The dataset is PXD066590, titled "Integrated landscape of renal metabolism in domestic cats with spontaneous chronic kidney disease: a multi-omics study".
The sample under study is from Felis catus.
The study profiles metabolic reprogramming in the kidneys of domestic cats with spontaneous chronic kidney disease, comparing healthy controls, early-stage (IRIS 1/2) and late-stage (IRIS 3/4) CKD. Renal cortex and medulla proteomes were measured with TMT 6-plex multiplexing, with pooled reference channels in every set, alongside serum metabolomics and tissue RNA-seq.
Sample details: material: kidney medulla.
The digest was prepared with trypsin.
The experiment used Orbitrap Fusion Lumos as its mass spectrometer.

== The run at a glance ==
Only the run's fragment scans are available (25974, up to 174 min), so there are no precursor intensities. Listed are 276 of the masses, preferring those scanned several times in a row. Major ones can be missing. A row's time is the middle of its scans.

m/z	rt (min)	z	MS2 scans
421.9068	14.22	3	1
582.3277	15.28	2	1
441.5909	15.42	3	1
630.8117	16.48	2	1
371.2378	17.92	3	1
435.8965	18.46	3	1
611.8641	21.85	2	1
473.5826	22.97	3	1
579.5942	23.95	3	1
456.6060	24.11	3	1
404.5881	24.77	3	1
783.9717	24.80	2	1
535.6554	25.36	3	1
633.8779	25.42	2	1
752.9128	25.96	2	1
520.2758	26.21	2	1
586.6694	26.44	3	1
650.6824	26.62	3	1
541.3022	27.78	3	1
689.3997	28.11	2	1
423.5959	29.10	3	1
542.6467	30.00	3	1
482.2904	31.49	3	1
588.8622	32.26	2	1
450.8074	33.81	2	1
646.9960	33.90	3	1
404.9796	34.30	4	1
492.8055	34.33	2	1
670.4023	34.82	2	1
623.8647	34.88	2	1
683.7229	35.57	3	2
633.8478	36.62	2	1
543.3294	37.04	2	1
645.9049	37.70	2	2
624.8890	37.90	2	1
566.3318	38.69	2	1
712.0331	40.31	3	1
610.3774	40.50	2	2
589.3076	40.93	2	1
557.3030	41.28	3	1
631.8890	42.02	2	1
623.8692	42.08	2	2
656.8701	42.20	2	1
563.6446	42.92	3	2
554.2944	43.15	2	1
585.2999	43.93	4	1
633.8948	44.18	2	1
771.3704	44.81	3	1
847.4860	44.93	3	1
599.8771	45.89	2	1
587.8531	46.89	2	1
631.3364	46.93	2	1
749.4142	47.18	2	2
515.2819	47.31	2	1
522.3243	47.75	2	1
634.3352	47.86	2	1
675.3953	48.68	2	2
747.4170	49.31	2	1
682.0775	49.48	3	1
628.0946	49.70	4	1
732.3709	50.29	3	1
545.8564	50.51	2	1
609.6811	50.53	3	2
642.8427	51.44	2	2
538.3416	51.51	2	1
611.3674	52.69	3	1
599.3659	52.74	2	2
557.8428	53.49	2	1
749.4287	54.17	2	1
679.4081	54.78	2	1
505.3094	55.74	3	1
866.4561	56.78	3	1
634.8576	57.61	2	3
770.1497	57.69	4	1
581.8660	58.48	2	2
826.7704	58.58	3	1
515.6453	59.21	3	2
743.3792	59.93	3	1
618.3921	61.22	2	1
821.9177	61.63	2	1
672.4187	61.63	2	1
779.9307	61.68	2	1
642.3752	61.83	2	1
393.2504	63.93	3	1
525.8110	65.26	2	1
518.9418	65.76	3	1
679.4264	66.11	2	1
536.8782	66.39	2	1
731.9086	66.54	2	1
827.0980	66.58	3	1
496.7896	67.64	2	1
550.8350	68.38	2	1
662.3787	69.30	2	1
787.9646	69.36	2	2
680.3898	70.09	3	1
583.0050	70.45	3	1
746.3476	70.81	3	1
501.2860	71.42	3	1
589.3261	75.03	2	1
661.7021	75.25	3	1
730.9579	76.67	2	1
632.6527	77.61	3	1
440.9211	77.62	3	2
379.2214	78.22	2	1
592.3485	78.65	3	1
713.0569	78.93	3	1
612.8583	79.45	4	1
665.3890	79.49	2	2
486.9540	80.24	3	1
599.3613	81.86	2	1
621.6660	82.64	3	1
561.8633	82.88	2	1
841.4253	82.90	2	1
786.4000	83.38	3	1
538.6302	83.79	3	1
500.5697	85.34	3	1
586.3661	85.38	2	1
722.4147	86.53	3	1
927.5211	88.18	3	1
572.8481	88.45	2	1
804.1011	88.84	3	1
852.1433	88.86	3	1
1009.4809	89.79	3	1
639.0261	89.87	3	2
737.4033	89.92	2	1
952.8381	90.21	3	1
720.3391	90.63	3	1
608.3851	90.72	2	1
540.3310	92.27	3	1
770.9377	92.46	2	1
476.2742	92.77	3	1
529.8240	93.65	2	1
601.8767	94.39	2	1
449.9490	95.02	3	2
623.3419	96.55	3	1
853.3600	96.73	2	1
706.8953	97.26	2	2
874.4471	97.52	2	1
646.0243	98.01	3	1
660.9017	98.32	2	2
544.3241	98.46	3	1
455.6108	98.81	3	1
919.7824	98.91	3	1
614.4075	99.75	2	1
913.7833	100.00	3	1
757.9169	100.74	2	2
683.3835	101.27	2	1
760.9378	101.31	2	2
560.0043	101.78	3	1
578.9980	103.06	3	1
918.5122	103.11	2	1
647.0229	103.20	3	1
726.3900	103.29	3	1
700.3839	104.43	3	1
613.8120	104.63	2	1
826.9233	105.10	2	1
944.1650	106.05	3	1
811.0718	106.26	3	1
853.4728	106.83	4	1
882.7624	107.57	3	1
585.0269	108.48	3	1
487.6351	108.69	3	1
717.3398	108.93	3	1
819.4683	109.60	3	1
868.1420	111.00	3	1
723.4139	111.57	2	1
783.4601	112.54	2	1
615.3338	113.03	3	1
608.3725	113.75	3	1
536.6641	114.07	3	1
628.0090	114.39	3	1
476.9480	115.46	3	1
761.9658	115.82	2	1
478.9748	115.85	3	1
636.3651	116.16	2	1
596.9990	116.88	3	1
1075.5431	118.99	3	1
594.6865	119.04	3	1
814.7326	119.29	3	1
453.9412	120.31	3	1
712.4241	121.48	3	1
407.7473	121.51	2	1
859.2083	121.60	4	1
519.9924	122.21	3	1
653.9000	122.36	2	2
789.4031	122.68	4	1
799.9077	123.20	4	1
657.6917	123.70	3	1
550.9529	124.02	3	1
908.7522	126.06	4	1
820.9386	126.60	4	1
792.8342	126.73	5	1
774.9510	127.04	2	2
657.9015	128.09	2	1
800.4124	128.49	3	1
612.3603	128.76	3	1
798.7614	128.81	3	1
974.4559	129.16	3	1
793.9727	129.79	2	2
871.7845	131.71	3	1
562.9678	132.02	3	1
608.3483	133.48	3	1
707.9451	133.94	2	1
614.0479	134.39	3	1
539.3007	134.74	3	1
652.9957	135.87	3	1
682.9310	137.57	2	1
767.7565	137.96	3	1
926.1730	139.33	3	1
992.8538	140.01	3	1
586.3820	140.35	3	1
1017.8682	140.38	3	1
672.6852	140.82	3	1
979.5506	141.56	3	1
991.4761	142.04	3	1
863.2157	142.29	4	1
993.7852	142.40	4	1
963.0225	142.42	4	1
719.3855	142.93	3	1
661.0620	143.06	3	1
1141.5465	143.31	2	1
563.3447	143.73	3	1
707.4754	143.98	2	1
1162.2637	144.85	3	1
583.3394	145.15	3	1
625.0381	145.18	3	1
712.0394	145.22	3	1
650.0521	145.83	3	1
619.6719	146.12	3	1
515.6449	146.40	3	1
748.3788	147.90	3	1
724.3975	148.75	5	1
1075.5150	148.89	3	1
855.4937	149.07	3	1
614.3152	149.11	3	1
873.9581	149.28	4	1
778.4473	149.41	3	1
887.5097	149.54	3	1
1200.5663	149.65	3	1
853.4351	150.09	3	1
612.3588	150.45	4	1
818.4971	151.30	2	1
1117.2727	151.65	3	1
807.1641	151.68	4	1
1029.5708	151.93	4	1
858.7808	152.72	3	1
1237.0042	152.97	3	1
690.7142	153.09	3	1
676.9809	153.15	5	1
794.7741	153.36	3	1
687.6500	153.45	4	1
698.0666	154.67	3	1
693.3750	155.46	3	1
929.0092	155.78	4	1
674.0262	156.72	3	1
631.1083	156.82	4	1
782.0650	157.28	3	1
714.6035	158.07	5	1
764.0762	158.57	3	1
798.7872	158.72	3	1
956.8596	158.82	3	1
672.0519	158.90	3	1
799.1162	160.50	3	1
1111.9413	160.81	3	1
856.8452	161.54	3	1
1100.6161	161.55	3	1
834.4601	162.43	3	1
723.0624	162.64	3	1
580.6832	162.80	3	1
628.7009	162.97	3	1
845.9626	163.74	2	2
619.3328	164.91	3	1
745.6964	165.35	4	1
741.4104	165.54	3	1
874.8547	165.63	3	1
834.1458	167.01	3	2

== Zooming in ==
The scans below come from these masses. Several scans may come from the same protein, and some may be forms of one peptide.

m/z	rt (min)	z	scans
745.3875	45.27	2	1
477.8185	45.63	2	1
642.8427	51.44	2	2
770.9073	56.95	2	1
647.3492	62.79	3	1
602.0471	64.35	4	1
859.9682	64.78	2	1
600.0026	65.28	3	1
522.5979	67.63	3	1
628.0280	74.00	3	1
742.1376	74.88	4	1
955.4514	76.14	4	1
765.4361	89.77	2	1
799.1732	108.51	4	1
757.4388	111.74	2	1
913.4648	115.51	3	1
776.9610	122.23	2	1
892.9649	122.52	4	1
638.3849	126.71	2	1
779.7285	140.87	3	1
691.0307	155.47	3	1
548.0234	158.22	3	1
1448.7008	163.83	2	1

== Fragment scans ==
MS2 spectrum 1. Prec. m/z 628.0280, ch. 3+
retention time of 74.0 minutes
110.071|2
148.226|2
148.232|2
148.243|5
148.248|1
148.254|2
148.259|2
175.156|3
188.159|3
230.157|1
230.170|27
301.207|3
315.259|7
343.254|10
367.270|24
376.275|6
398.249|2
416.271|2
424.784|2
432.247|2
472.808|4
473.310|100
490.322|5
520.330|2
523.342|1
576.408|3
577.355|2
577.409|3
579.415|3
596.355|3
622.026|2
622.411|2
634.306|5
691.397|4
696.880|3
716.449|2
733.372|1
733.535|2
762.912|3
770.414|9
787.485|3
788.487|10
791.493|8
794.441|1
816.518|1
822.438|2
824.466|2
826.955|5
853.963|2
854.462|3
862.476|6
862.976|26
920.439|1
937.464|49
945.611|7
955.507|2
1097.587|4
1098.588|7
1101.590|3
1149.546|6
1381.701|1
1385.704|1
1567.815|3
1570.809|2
Match: (+229.16)-IFSNMDPDK(+229.16)K(+229.16) [almost certain, 99%]
Identified fragments: 230.17 whole tag; 315.26 a1; 343.25 b1; 367.27 y2++; 376.28 y1; 416.27 y3-NH3++; 424.78 y3++; 473.31 y4++; 490.32 b2; 577.36 b3; 622.03 parent-H2O+++; 691.40 b4; 696.88 y8++; 733.54 y2; 770.41 y9++; 794.44 a5; 822.44 b5; 920.44 b6-NH3; 937.46 b6; 945.61 y4; 1149.55 b8
Probably co-isolated: (+229.16)-AMSDVFK(+229.16), 2+, precursor 628.36. Ions: 432.25 b2; 523.34 y2; 622.41 y3; 634.31 b4; 733.37 b5; 824.47 y5; 955.51 y6

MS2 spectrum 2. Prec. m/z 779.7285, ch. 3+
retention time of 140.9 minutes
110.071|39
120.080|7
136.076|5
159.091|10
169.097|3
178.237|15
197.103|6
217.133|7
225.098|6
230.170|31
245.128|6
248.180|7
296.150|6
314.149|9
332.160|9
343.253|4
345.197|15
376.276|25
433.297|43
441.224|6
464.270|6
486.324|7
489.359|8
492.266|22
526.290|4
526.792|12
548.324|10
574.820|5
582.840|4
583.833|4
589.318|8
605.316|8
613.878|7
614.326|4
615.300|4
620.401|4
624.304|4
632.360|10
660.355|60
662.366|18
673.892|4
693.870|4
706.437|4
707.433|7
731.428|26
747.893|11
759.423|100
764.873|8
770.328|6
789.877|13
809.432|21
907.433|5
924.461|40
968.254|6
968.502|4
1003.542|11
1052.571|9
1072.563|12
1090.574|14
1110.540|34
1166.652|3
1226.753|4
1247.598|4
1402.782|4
Match: (+229.16)-DFPAVPFSHWDFNDGK(+229.16) [almost certain, 99%]
Identified fragments: 110.07 immonium H; 120.08 immonium F; 159.09 immonium W; 169.10 int PA; 197.10 int SH-CO; 217.13 int FP-CO; 225.10 int SH; 230.17 whole tag; 245.13 int FP; 314.15 int PFS-H2O; 332.16 int PFS; 345.20 b1; 376.28 y1; 433.30 y2; 464.27 a2; 492.27 b2; 548.32 y3; 589.32 b3; 605.32 b9-H2O++; 614.33 b9++; 615.30 y8-H2O++; 624.30 y8++; 632.36 a4; 660.36 b4; 662.37 y4; 731.43 a5; 759.42 b5; 764.87 b11++; 770.33 int PFSHWD; 789.88 y11++; 809.43 y5; 907.43 y6-NH3; 924.46 y6; 1003.54 b7; 1072.56 b8-H2O; 1090.57 b8; 1110.54 y7; 1247.60 y8

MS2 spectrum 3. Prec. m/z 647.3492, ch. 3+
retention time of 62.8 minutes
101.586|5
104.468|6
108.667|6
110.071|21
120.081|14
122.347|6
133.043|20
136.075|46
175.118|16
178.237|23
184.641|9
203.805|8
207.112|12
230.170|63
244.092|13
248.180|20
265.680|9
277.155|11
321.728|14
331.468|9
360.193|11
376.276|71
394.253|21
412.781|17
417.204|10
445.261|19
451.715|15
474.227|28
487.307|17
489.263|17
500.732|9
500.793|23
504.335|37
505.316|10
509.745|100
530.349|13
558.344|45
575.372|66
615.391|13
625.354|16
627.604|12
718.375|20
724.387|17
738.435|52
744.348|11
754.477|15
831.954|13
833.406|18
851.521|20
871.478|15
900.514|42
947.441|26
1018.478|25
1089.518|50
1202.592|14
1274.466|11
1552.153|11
Match: (+229.16)-SQIC(+57.02)DNAALYAQK(+229.16) [almost certain, 99%]
Identified fragments: 133.04 immonium C(cam); 136.08 immonium Y; 230.17 whole tag; 277.16 int LY; 376.28 y1; 445.26 b2; 487.31 y2-NH3; 504.34 y2; 530.35 a3; 558.34 b3; 575.37 y3; 718.38 b4; 738.44 y4; 833.41 b5; 851.52 y5; 947.44 b6; 1018.48 b7; 1089.52 b8; 1202.59 b9

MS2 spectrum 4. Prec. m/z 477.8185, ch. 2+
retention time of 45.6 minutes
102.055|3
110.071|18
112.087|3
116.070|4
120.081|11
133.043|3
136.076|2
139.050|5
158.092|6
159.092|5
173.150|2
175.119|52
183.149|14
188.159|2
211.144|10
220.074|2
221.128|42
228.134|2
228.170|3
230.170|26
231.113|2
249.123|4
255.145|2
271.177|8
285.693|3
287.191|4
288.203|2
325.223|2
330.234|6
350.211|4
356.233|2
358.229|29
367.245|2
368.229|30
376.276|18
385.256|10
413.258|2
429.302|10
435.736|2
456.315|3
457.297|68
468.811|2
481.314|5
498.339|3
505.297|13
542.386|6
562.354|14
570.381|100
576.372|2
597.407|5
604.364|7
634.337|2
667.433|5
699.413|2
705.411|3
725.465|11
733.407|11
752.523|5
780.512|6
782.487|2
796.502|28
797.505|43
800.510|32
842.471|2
Match: (+229.16)-GAVLPIR [highly likely, 90%]
Identified fragments: 112.09 immonium R-NH3; 158.09 y1-NH3; 175.12 y1; 183.15 int LP-CO; 211.14 int LP; 230.17 whole tag; 271.18 y2-NH3; 287.19 b1; 288.20 y2; 330.23 a2; 358.23 b2; 367.25 y3-H2O; 368.23 y3-NH3; 385.26 y3; 429.30 a3; 457.30 b3; 468.81 parent-H2O++; 481.31 y4-NH3; 498.34 y4; 542.39 a4; 570.38 b4; 597.41 y5; 667.43 b5; 752.52 a6; 780.51 b6

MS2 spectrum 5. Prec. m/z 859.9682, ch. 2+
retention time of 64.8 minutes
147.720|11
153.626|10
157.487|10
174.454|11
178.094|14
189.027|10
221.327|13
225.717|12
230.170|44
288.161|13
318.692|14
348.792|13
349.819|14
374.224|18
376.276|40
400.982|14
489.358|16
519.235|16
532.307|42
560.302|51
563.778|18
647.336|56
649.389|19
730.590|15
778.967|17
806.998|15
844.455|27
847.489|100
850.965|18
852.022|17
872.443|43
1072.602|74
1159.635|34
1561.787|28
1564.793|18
Match: (+229.16)-SGWSPQPTC(+57.02)IK(+229.16) [almost certain, 99%]
Identified fragments: 230.17 whole tag; 374.22 b2; 376.28 y1; 489.36 y2; 532.31 a3; 560.30 b3; 647.34 b4; 649.39 y3; 844.46 a6; 847.49 y5; 850.97 parent-H2O++; 872.44 b6; 1072.60 y7; 1159.64 y8

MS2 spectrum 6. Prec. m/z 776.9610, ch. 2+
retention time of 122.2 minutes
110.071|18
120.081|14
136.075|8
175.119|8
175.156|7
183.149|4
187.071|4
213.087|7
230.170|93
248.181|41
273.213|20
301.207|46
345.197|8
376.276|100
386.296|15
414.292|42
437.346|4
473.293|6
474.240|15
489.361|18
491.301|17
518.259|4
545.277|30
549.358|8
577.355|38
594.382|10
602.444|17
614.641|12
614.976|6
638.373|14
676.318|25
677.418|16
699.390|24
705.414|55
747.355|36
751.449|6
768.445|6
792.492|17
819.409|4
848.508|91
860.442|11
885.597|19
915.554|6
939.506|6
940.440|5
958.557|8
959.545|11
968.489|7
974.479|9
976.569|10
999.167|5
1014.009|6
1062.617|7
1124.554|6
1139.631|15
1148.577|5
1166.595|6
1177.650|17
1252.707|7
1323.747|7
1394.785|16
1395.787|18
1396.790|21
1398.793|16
Match: (+229.16)-ALYQPLFDK(+229.16) [almost certain, 99%]
Identified fragments: 120.08 immonium F; 136.08 immonium Y; 230.17 whole tag; 273.21 a1; 301.21 b1; 376.28 y1; 386.30 a2; 414.29 b2; 473.29 y2-H2O; 491.30 y2; 549.36 a3; 577.36 b3; 638.37 y3; 677.42 a4; 705.41 b4; 751.45 y4; 768.45 parent-NH3++; 848.51 y5; 915.55 b6; 958.56 y6-H2O; 959.55 y6-NH3; 976.57 y6; 1062.62 b7; 1139.63 y7; 1177.65 b8; 1252.71 y8

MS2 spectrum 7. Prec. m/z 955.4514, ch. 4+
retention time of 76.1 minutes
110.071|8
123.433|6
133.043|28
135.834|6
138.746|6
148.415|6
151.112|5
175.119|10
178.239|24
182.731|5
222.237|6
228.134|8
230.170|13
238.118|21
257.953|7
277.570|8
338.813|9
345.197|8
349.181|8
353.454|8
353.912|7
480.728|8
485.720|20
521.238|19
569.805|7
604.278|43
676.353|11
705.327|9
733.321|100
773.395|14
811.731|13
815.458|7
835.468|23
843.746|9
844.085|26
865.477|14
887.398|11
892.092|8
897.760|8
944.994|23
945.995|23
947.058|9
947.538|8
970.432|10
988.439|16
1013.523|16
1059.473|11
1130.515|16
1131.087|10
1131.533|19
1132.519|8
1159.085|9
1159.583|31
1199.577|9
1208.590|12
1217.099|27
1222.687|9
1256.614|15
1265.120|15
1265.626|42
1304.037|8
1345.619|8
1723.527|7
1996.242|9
Match: (+229.16)-DGSDEPGTAAC(+57.02)PN(+0.98)GSFHC(+57.02)TNTGYK(+229.16)PLYISSR [highly likely, 90%]
Identified fragments: 110.07 immonium H; 133.04 immonium C(cam); 175.12 y1; 230.17 whole tag; 345.20 b1; 349.18 y3; 604.28 b4; 705.33 a5; 733.32 b5; 835.47 y7; 843.75 y20+++; 844.09 y20+++ iso1; 887.40 b7; 944.99 y14++; 970.43 b8-H2O; 988.44 b8; 1013.52 y15++; 1059.47 b9; 1130.52 b10; 1159.09 y18++; 1256.61 y20-NH3++; 1265.12 y20++; 1265.63 y20++ iso1

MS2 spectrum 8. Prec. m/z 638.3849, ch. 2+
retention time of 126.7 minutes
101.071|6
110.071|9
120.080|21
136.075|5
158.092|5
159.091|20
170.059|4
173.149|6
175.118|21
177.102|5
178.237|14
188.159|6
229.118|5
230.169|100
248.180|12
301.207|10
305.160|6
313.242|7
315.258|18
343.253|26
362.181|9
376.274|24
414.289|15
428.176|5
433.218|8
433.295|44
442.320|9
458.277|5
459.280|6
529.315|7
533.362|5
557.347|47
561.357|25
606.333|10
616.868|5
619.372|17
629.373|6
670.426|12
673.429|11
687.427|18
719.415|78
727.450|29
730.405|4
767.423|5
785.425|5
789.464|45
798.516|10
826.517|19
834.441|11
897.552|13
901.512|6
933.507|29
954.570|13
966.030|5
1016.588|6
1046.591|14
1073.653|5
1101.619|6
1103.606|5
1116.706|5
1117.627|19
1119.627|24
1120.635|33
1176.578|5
Match: (+229.16)-LVDIGVAGFR [almost certain, 99%]
Identified fragments: 120.08 immonium F; 158.09 y1-NH3; 175.12 y1; 230.17 whole tag; 305.16 y2-NH3; 315.26 a1; 343.25 b1; 362.18 y3-NH3; 433.22 y4-NH3; 442.32 b2; 557.35 b3; 606.33 y6; 629.37 parent-H2O++; 670.43 b4; 719.42 y7; 727.45 b5; 826.52 b6; 834.44 y8; 897.55 b7; 933.51 y9; 954.57 b8

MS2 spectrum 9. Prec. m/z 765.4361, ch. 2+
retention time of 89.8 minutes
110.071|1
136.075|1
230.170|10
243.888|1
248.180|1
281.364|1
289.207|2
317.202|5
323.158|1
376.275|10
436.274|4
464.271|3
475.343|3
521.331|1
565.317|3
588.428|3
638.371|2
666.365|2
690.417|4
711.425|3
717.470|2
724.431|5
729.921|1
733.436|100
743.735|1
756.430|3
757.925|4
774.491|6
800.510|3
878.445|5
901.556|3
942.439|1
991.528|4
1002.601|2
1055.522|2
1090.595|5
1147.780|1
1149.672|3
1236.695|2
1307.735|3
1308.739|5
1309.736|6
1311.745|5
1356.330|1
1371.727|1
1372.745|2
Match: (+229.16)-SFTTM(+15.99)ELVK(+229.16) [almost certain, 99%]
Identified fragments: 230.17 whole tag; 289.21 a1; 317.20 b1; 376.28 y1; 436.27 a2; 464.27 b2; 475.34 y2; 565.32 b3; 588.43 y3; 638.37 a4; 666.37 b4; 717.47 y4; 733.44 parent-CH4SO++; 756.43 parent-H2O++; 800.51 y5-CH4SO; 878.45 b6-CH4SO; 901.56 y6-CH4SO; 942.44 b6; 991.53 b7-CH4SO; 1002.60 y7-CH4SO; 1055.52 b7; 1090.60 b8-CH4SO; 1149.67 y8-CH4SO

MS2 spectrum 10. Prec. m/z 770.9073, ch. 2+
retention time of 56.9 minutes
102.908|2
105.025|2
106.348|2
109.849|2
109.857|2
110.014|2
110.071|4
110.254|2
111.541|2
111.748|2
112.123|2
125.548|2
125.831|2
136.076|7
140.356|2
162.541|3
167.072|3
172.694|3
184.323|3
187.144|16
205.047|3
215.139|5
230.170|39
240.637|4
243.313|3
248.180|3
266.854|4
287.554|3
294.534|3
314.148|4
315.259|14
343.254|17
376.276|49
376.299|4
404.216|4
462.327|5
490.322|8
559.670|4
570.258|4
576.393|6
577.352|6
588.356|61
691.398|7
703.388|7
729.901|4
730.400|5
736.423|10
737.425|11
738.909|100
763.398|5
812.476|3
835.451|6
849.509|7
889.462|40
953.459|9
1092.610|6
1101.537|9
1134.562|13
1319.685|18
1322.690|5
Compared with scan 1, the neutral mass is about 341.26 Da lighter. The peaks in common include that scan's b1, b2, b3, b4 and y1.
Match: (+229.16)-IFSNM(+15.99)DPDK(+229.16) [almost certain, 99%]
Identified fragments: 230.17 whole tag; 315.26 a1; 343.25 b1; 376.28 y1; 462.33 a2; 490.32 b2; 577.35 b3; 588.36 y3; 691.40 b4; 703.39 y4; 738.91 parent-CH4SO++; 889.46 b6-CH4SO; 953.46 b6; 1101.54 b8-CH4SO; 1134.56 y8-CH4SO

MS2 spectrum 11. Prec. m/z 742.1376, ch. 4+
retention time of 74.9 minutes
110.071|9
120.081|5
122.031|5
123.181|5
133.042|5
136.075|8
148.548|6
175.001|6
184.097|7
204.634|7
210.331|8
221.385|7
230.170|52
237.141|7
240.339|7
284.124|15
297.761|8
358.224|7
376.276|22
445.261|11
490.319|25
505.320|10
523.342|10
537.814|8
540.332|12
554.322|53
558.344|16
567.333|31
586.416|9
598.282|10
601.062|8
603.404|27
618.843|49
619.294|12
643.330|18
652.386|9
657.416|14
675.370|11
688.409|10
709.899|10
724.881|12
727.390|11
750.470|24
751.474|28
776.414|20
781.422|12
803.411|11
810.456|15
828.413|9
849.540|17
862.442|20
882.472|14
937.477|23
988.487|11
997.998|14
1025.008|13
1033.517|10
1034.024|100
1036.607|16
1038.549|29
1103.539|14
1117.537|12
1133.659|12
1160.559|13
Match: (+229.16)-AGSIVC(+57.02)GNDGWSHK(+229.16)PIC(+57.02)YEK(+229.16) [almost certain, 99%]
Identified fragments: 110.07 immonium H; 133.04 immonium C(cam); 136.08 immonium Y; 230.17 whole tag; 358.22 b2; 376.28 y1; 445.26 b3; 505.32 y2; 540.33 b4-H2O; 558.34 b4; 643.33 b14+++; 657.42 b5; 803.41 y16+++; 810.46 y9++; 828.41 y4; 1038.55 y6; 1103.54 b9; 1160.56 b10
Probably co-isolated: (+229.16)-C(+57.02)ATITPDEARVEEFK(+229.16), 3+, precursor 742.06. Ions: 523.34 y2; 652.39 y3; 675.37 b4; 776.41 b5; 1036.61 y6; 1117.54 b8

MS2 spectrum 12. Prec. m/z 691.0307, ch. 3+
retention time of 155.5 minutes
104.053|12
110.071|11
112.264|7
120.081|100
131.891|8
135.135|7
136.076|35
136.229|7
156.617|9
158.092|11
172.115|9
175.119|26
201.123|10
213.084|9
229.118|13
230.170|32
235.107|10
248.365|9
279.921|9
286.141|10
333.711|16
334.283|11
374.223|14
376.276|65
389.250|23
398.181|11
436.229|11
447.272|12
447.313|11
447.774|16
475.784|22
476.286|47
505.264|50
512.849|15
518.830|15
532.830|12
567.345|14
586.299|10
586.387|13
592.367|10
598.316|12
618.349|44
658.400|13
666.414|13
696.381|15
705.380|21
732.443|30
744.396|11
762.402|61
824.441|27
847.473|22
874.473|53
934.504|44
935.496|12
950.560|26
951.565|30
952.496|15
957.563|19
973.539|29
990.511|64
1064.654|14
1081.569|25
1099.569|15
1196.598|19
Match: (+229.16)-SGMISGLDFSDIMVTIR [almost certain, 99%]
Identified fragments: 104.05 immonium M; 120.08 immonium F; 158.09 y1-NH3; 175.12 y1; 201.12 int IS; 229.12 int LD; 230.17 whole tag; 235.11 int FS; 286.14 int GLD; 374.22 b2; 389.25 y3; 505.26 b3; 618.35 b4; 705.38 b5; 732.44 y6; 744.40 b6-H2O; 762.40 b6; 847.47 y7; 934.50 y8; 990.51 b8; 1081.57 y9; 1196.60 y10

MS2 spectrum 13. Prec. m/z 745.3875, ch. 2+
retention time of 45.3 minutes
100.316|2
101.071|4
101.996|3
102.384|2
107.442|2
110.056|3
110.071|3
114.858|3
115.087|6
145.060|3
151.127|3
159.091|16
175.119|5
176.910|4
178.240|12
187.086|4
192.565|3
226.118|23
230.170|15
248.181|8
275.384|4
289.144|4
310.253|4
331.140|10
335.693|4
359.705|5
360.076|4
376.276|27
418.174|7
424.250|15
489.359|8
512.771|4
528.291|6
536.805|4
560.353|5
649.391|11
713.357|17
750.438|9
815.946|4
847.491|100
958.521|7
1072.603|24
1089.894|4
Relative to scan 5, the neutral mass is about 229.16 Da lighter. Shared peaks include that scan's y1, y2, y3, y5 and y7. Shifted by that mass: that scan's b2 to 145.06, b3 to 331.14, b4 to 418.17.
Match: SGWSPQPTC(+57.02)IK(+229.16) [almost certain, 99%]
Identified fragments: 101.07 immonium Q; 145.06 b2; 159.09 immonium W; 226.12 int PQ; 230.17 whole tag; 331.14 b3; 376.28 y1; 418.17 b4; 424.25 y5++; 489.36 y2; 528.29 y7-NH3++; 536.81 y7++; 649.39 y3; 750.44 y4; 847.49 y5; 958.52 y6-NH3; 1072.60 y7

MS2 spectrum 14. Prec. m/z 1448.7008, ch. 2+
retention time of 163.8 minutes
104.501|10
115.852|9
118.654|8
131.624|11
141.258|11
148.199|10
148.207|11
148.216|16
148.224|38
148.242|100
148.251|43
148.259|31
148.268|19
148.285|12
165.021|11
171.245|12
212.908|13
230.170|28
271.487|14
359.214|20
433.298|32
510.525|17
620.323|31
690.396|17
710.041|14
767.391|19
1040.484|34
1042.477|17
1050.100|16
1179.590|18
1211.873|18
Match: (+229.16)-EFNFASDVLDYWTQMEQEGK(+229.16) as its M+1 isotope [highly likely, 90%]
Identified fragments: 230.17 whole tag; 359.21 b1; 433.30 y2; 620.32 b3; 690.40 y4; 767.39 b4; 1040.48 b7; 1179.59 y8

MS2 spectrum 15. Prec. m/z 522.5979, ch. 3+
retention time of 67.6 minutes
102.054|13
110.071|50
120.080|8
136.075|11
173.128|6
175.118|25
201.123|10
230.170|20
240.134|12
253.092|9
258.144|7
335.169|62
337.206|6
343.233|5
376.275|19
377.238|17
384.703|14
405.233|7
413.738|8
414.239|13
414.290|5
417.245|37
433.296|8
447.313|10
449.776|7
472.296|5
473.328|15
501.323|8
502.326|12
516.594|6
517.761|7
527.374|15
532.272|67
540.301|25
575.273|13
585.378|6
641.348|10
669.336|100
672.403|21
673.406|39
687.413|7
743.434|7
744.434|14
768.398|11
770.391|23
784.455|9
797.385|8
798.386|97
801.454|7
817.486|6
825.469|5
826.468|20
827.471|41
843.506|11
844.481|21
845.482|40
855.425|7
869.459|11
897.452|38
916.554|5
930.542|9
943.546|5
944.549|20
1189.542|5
Match: (+229.16)-FYEEVHDLER [almost certain, 99%]
Identified fragments: 102.05 immonium E; 110.07 immonium H; 120.08 immonium F; 136.08 immonium Y; 175.12 y1; 230.17 whole tag; 253.09 int HD; 335.17 y5++; 377.24 b1; 384.70 y6++; 417.25 y3; 516.59 parent-H2O+++; 517.76 b6++; 532.27 y4; 540.30 b2; 575.27 b7++; 641.35 a3; 669.34 b3; 768.40 y6; 770.39 a4; 798.39 b4; 869.46 a5; 897.45 b5; 1189.54 y9

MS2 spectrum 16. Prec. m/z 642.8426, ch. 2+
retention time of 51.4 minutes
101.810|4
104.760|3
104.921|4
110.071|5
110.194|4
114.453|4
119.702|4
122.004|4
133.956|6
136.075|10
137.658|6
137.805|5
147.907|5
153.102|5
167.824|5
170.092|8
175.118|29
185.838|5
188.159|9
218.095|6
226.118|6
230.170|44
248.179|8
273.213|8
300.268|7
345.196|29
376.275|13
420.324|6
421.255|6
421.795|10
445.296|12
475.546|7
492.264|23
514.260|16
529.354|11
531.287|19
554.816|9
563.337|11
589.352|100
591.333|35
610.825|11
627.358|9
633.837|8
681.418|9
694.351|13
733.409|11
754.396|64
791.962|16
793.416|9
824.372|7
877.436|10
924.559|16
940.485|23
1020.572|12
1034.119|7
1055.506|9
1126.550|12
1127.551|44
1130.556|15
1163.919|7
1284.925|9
Match: (+229.16)-DFVYPTSAR [almost certain, 99%]
Identified fragments: 136.08 immonium Y; 175.12 y1; 230.17 whole tag; 345.20 b1; 492.26 b2; 514.26 y5-NH3; 531.29 y5; 563.34 a3; 591.33 b3; 633.84 parent-H2O++; 694.35 y6; 754.40 b4; 793.42 y7; 940.49 y8

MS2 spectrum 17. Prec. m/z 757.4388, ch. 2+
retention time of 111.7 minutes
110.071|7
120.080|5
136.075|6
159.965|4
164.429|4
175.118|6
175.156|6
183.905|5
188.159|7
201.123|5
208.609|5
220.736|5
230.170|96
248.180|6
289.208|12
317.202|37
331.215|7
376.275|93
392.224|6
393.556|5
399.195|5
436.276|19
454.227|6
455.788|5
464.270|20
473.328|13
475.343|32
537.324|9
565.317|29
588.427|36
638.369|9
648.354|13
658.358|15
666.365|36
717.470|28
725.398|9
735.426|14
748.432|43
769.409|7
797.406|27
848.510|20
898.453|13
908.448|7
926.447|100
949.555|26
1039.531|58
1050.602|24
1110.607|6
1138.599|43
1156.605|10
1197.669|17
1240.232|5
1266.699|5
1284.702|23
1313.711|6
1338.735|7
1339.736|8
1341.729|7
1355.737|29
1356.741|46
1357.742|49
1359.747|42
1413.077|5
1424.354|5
Compared with scan 9, this peptide measures about 15.99 Da lighter. The peaks in common include scan 9's b1, b2, b3, b4, y1, y2, y3 and y4. Moved by the same mass: that scan's b6 to 926.45, b7 to 1039.53.
Match: (+229.16)-SFTTMELVK(+229.16) [almost certain, 99%]
Identified fragments: 120.08 immonium F; 230.17 whole tag; 289.21 a1; 317.20 b1; 376.28 y1; 436.28 a2; 464.27 b2; 475.34 y2; 537.32 a3; 565.32 b3; 588.43 y3; 638.37 a4; 648.35 b4-H2O; 666.37 b4; 717.47 y4; 748.43 parent-H2O++; 769.41 a5; 797.41 b5; 848.51 y5; 898.45 a6; 926.45 b6; 949.56 y6; 1039.53 b7; 1050.60 y7; 1110.61 a8; 1138.60 b8; 1197.67 y8

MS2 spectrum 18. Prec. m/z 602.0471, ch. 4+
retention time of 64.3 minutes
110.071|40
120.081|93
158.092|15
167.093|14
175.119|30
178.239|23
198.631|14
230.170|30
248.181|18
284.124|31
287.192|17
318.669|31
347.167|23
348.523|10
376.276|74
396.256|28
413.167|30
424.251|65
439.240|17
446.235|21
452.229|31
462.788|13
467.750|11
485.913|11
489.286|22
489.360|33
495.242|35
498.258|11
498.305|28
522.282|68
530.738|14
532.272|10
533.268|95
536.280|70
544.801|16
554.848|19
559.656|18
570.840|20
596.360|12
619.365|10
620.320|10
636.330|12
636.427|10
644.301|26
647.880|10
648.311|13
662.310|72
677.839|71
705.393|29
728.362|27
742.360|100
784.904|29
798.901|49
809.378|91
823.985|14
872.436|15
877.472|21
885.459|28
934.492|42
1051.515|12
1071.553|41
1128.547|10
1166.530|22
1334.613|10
Match: (+229.16)-GHPDLQGHPADEIFESVGDR [almost certain, 99%]
Identified fragments: 110.07 immonium H; 120.08 immonium F; 158.09 y1-NH3; 175.12 y1; 230.17 whole tag; 284.12 int PAD; 287.19 b1; 318.67 b4++; 347.17 y3; 396.26 a2; 413.17 int PADE; 424.25 b2; 439.24 b6++; 446.24 y4; 452.23 b11+++; 467.75 b7++; 495.24 b12+++; 533.27 y5; 536.28 b8++; 620.32 b10++; 636.33 b4; 644.30 y6-H2O; 648.31 int PDLQGH; 662.31 y6; 677.84 b11++; 742.36 b12++; 798.90 b13++; 809.38 y7; 872.44 b14++; 877.47 b6; 934.49 b7; 1051.52 y9; 1071.55 b8; 1166.53 y10; 1334.61 y12

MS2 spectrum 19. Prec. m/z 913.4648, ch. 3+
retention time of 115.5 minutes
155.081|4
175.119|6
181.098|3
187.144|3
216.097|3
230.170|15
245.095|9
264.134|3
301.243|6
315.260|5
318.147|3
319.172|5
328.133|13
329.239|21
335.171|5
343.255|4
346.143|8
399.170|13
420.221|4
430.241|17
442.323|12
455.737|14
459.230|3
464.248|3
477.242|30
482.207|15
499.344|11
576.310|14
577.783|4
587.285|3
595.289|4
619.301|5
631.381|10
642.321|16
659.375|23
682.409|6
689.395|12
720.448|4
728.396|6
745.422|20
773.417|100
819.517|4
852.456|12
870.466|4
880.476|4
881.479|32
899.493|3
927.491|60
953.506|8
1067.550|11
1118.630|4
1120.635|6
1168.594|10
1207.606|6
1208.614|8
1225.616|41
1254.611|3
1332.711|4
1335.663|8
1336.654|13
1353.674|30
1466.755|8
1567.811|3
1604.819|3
Match: (+229.16)-VLGC(+57.02)NPGPM(+15.99)TLQGTNTYLVGTGSR [almost certain, 99%]
Identified fragments: 155.08 int PG; 175.12 y1; 216.10 int TN; 230.17 whole tag; 245.10 int PM(+15.99); 301.24 a1; 319.17 y3; 328.13 int PM(+15.99)T-H2O; 329.24 b1; 346.14 int PM(+15.99)T; 399.17 int PGPM(+15.99); 420.22 y4; 442.32 b2; 459.23 y5-H2O; 477.24 y5; 499.34 b3; 576.31 y6; 587.29 int PM(+15.99)TLQ; 631.38 a4; 659.38 b4; 689.40 y7; 745.42 a5; 773.42 b5; 852.46 y8; 870.47 b6; 899.49 a7; 927.49 b7; 953.51 y9; 1067.55 y10; 1168.59 y11; 1207.61 y12-H2O; 1208.61 y12-H2O iso1; 1225.62 y12; 1254.61 b10-H2O; 1335.66 y13-H2O; 1336.65 y13-NH3; 1353.67 y13; 1466.76 y14; 1567.81 y15
Probably co-isolated: (+229.16)-LYTLVM(+15.99)TDPDAPSR, 2+, precursor 912.48. Ions: 430.24 y4; 642.32 y6; 720.45 b4; 819.52 b5

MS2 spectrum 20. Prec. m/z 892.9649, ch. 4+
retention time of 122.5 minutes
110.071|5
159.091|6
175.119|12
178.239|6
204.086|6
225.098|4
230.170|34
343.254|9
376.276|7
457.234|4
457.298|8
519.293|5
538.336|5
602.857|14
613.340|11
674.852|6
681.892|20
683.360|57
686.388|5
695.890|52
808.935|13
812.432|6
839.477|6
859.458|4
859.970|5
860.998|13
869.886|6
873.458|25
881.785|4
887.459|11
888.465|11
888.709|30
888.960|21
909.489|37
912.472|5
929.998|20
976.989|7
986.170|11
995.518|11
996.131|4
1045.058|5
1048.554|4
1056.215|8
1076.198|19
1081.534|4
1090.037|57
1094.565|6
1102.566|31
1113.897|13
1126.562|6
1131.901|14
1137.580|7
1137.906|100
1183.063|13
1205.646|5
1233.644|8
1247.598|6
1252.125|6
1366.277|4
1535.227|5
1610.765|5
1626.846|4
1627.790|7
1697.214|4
Match: (+229.16)-LNFNK(+229.16)EGEPEELMVDNWRPAQPLNNR [almost certain, 99%]
Identified fragments: 159.09 immonium W; 175.12 y1; 230.17 whole tag; 343.25 b1; 457.30 b2; 538.34 b5++; 602.86 b6++; 613.34 y5; 674.85 y11-NH3++; 683.36 y11++; 695.89 b8++; 808.94 b10++; 812.43 y7; 873.46 b11++; 887.46 b18+++; 888.47 parent-H2O++++; 888.71 parent-NH3++++; 888.96 parent-NH3++++ iso1; 909.49 y8; 912.47 y15++; 930.00 b12++; 976.99 y16++; 986.17 b21+++; 995.52 b13++; 1045.06 b14++; 1048.55 y9-NH3; 1056.22 b23+++; 1076.20 y25+++; 1090.04 y18++; 1102.57 b15++; 1183.06 y20++; 1247.60 y21++

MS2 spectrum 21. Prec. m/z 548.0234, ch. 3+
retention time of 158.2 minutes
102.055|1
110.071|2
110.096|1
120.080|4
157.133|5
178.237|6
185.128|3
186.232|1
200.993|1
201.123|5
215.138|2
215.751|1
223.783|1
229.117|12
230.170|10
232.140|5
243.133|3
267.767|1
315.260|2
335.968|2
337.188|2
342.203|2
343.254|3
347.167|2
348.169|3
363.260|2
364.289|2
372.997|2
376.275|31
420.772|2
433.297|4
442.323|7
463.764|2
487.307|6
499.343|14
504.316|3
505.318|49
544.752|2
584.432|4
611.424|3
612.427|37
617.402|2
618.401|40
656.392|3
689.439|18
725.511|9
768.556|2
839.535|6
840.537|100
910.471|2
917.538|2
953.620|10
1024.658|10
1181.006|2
Match: (+229.16)-LVGLLDLALEK(+229.16) [almost certain, 99%]
Identified fragments: 102.06 immonium E; 157.13 int LA-CO; 185.13 int LA; 201.12 int LD-CO; 215.14 int LE-CO; 229.12 int LD; 230.17 whole tag; 243.13 int LE; 315.26 a1; 342.20 int LLD; 343.25 b1; 376.28 y1; 442.32 b2; 487.31 y2-H2O; 499.34 b3; 505.32 y2; 584.43 a4; 612.43 b4; 618.40 y3; 689.44 y4; 725.51 b5; 840.54 b6; 953.62 b7; 1024.66 b8

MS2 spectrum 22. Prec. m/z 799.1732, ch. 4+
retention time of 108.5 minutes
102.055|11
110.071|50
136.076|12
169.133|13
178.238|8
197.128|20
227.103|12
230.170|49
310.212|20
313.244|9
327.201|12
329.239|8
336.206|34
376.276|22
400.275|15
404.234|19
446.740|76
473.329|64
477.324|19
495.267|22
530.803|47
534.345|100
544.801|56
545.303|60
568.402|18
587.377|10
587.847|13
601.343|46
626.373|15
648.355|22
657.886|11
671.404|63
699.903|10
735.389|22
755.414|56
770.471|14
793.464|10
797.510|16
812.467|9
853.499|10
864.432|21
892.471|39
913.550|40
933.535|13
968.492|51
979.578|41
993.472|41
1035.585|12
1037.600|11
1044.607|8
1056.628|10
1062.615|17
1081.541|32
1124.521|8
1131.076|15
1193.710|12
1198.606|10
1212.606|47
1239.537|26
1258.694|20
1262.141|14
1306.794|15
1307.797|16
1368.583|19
Match: (+229.16)-SSPFSEEMDEPLK(+229.16)PEVYVHGTK(+229.16) [almost certain, 99%]
Identified fragments: 102.06 immonium E; 110.07 immonium H; 136.08 immonium Y; 227.10 int EP; 230.17 whole tag; 327.20 y4-H2O++; 336.21 y4++; 376.28 y1; 404.23 b2; 477.32 y2; 534.35 y3; 568.40 int PLK(+229.16); 648.36 b4; 671.40 y4; 735.39 b5; 770.47 y5; 864.43 b6; 913.55 y12++; 933.54 y6; 968.49 b13++; 993.47 b7; 1035.59 y14++; 1081.54 b15++; 1124.52 b8; 1131.08 b16++; 1212.61 b17++; 1239.54 b9; 1258.69 y9; 1262.14 b18++; 1368.58 b10

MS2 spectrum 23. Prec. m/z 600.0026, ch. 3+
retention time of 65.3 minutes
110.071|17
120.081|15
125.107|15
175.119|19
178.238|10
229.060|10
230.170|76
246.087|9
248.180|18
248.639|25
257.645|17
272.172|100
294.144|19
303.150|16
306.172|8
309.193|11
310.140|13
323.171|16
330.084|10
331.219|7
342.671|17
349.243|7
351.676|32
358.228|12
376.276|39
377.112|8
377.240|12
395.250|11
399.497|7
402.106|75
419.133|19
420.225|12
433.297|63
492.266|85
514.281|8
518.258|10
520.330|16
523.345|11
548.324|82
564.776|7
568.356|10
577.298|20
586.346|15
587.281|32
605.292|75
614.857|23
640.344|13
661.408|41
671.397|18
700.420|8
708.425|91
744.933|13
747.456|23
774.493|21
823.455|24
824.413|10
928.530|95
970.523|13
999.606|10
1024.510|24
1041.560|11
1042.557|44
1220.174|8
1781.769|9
Match: (+229.16)-QC(+57.02)SPPPQLLN(+0.98)GK(+229.16) [almost certain, 99%]
Identified fragments: 230.17 whole tag; 323.17 int PPQ; 358.23 b1; 376.28 y1; 420.23 int PPPQ; 433.30 y2; 518.26 b2; 548.32 y3; 577.30 a3; 587.28 b3-H2O; 605.29 b3; 661.41 y4; 774.49 y5; 999.61 y7; 1024.51 b7

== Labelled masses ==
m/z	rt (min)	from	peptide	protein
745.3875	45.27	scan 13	SGWSPQPTC(+57.02)IK(+229.16)	CFH
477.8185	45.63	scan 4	(+229.16)-GAVLPIR	MAT2A
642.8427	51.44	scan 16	(+229.16)-DFVYPTSAR	SORBS3
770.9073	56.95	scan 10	(+229.16)-IFSNM(+15.99)DPDK(+229.16)	LACTB2
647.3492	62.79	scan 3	(+229.16)-SQIC(+57.02)DNAALYAQK(+229.16)	CSE1L
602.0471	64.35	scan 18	(+229.16)-GHPDLQGHPADEIFESVGDR	LMAN1
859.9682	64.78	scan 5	(+229.16)-SGWSPQPTC(+57.02)IK(+229.16)	CFH
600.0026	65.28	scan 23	(+229.16)-QC(+57.02)SPPPQLLN(+0.98)GK(+229.16)	CFH
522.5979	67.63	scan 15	(+229.16)-FYEEVHDLER	NAP1L4
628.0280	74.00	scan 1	(+229.16)-IFSNMDPDK(+229.16)K(+229.16)	LACTB2
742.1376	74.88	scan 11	(+229.16)-AGSIVC(+57.02)GNDGWSHK(+229.16)PIC(+57.02)YEK(+229.16)	CFH
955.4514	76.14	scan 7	(+229.16)-DGSDEPGTAAC(+57.02)PN(+0.98)GSFHC(+57.02)TNTGYK(+229.16)PLYISSR	PRKCSH
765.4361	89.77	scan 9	(+229.16)-SFTTM(+15.99)ELVK(+229.16)	LACTB2
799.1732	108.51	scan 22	(+229.16)-SSPFSEEMDEPLK(+229.16)PEVYVHGTK(+229.16)	CFH
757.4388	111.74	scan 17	(+229.16)-SFTTMELVK(+229.16)	LACTB2
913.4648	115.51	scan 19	(+229.16)-VLGC(+57.02)NPGPM(+15.99)TLQGTNTYLVGTGSR	LACTB2
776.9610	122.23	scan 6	(+229.16)-ALYQPLFDK(+229.16)	NAP1L4
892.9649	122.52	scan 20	(+229.16)-LNFNK(+229.16)EGEPEELMVDNWRPAQPLNNR	CA2
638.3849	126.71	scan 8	(+229.16)-LVDIGVAGFR	AMY2B
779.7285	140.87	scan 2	(+229.16)-DFPAVPFSHWDFNDGK(+229.16)	AMY2B
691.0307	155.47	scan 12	(+229.16)-SGMISGLDFSDIMVTIR	SLC25A12
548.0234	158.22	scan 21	(+229.16)-LVGLLDLALEK(+229.16)	AMY2B
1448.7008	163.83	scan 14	(+229.16)-EFNFASDVLDYWTQMEQEGK(+229.16) as its M+1 isotope	ACSM1

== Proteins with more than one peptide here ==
- Scans 1, 9, 10, 17 and 19: 4 peptides of Endoribonuclease LACTB2 (LACTB2, A0ABI7W6Y1). These scans cover residues 18-41, 235-243 and 274-283 of its 288 residues.
- Scans 2, 8 and 21: 3 peptides of Alpha-amylase (AMY2B, A0ABI7Y2T0). These scans cover residues 140-155, 177-187 and 201-210 of its 511 residues.
- Scans 5, 11, 13, 22 and 23: 4 peptides of Sushi domain-containing protein (CFH, A0ABI7ZF47). These scans cover residues 497-507, 547-566, 628-639 and 882-903 of its 1181 residues.
- Scans 6 and 15: 2 peptides of Nucleosome assembly protein 1 like 4 (NAP1L4, A0ABI7W9H2). These scans cover residues 84-93 and 97-105 of its 415 residues.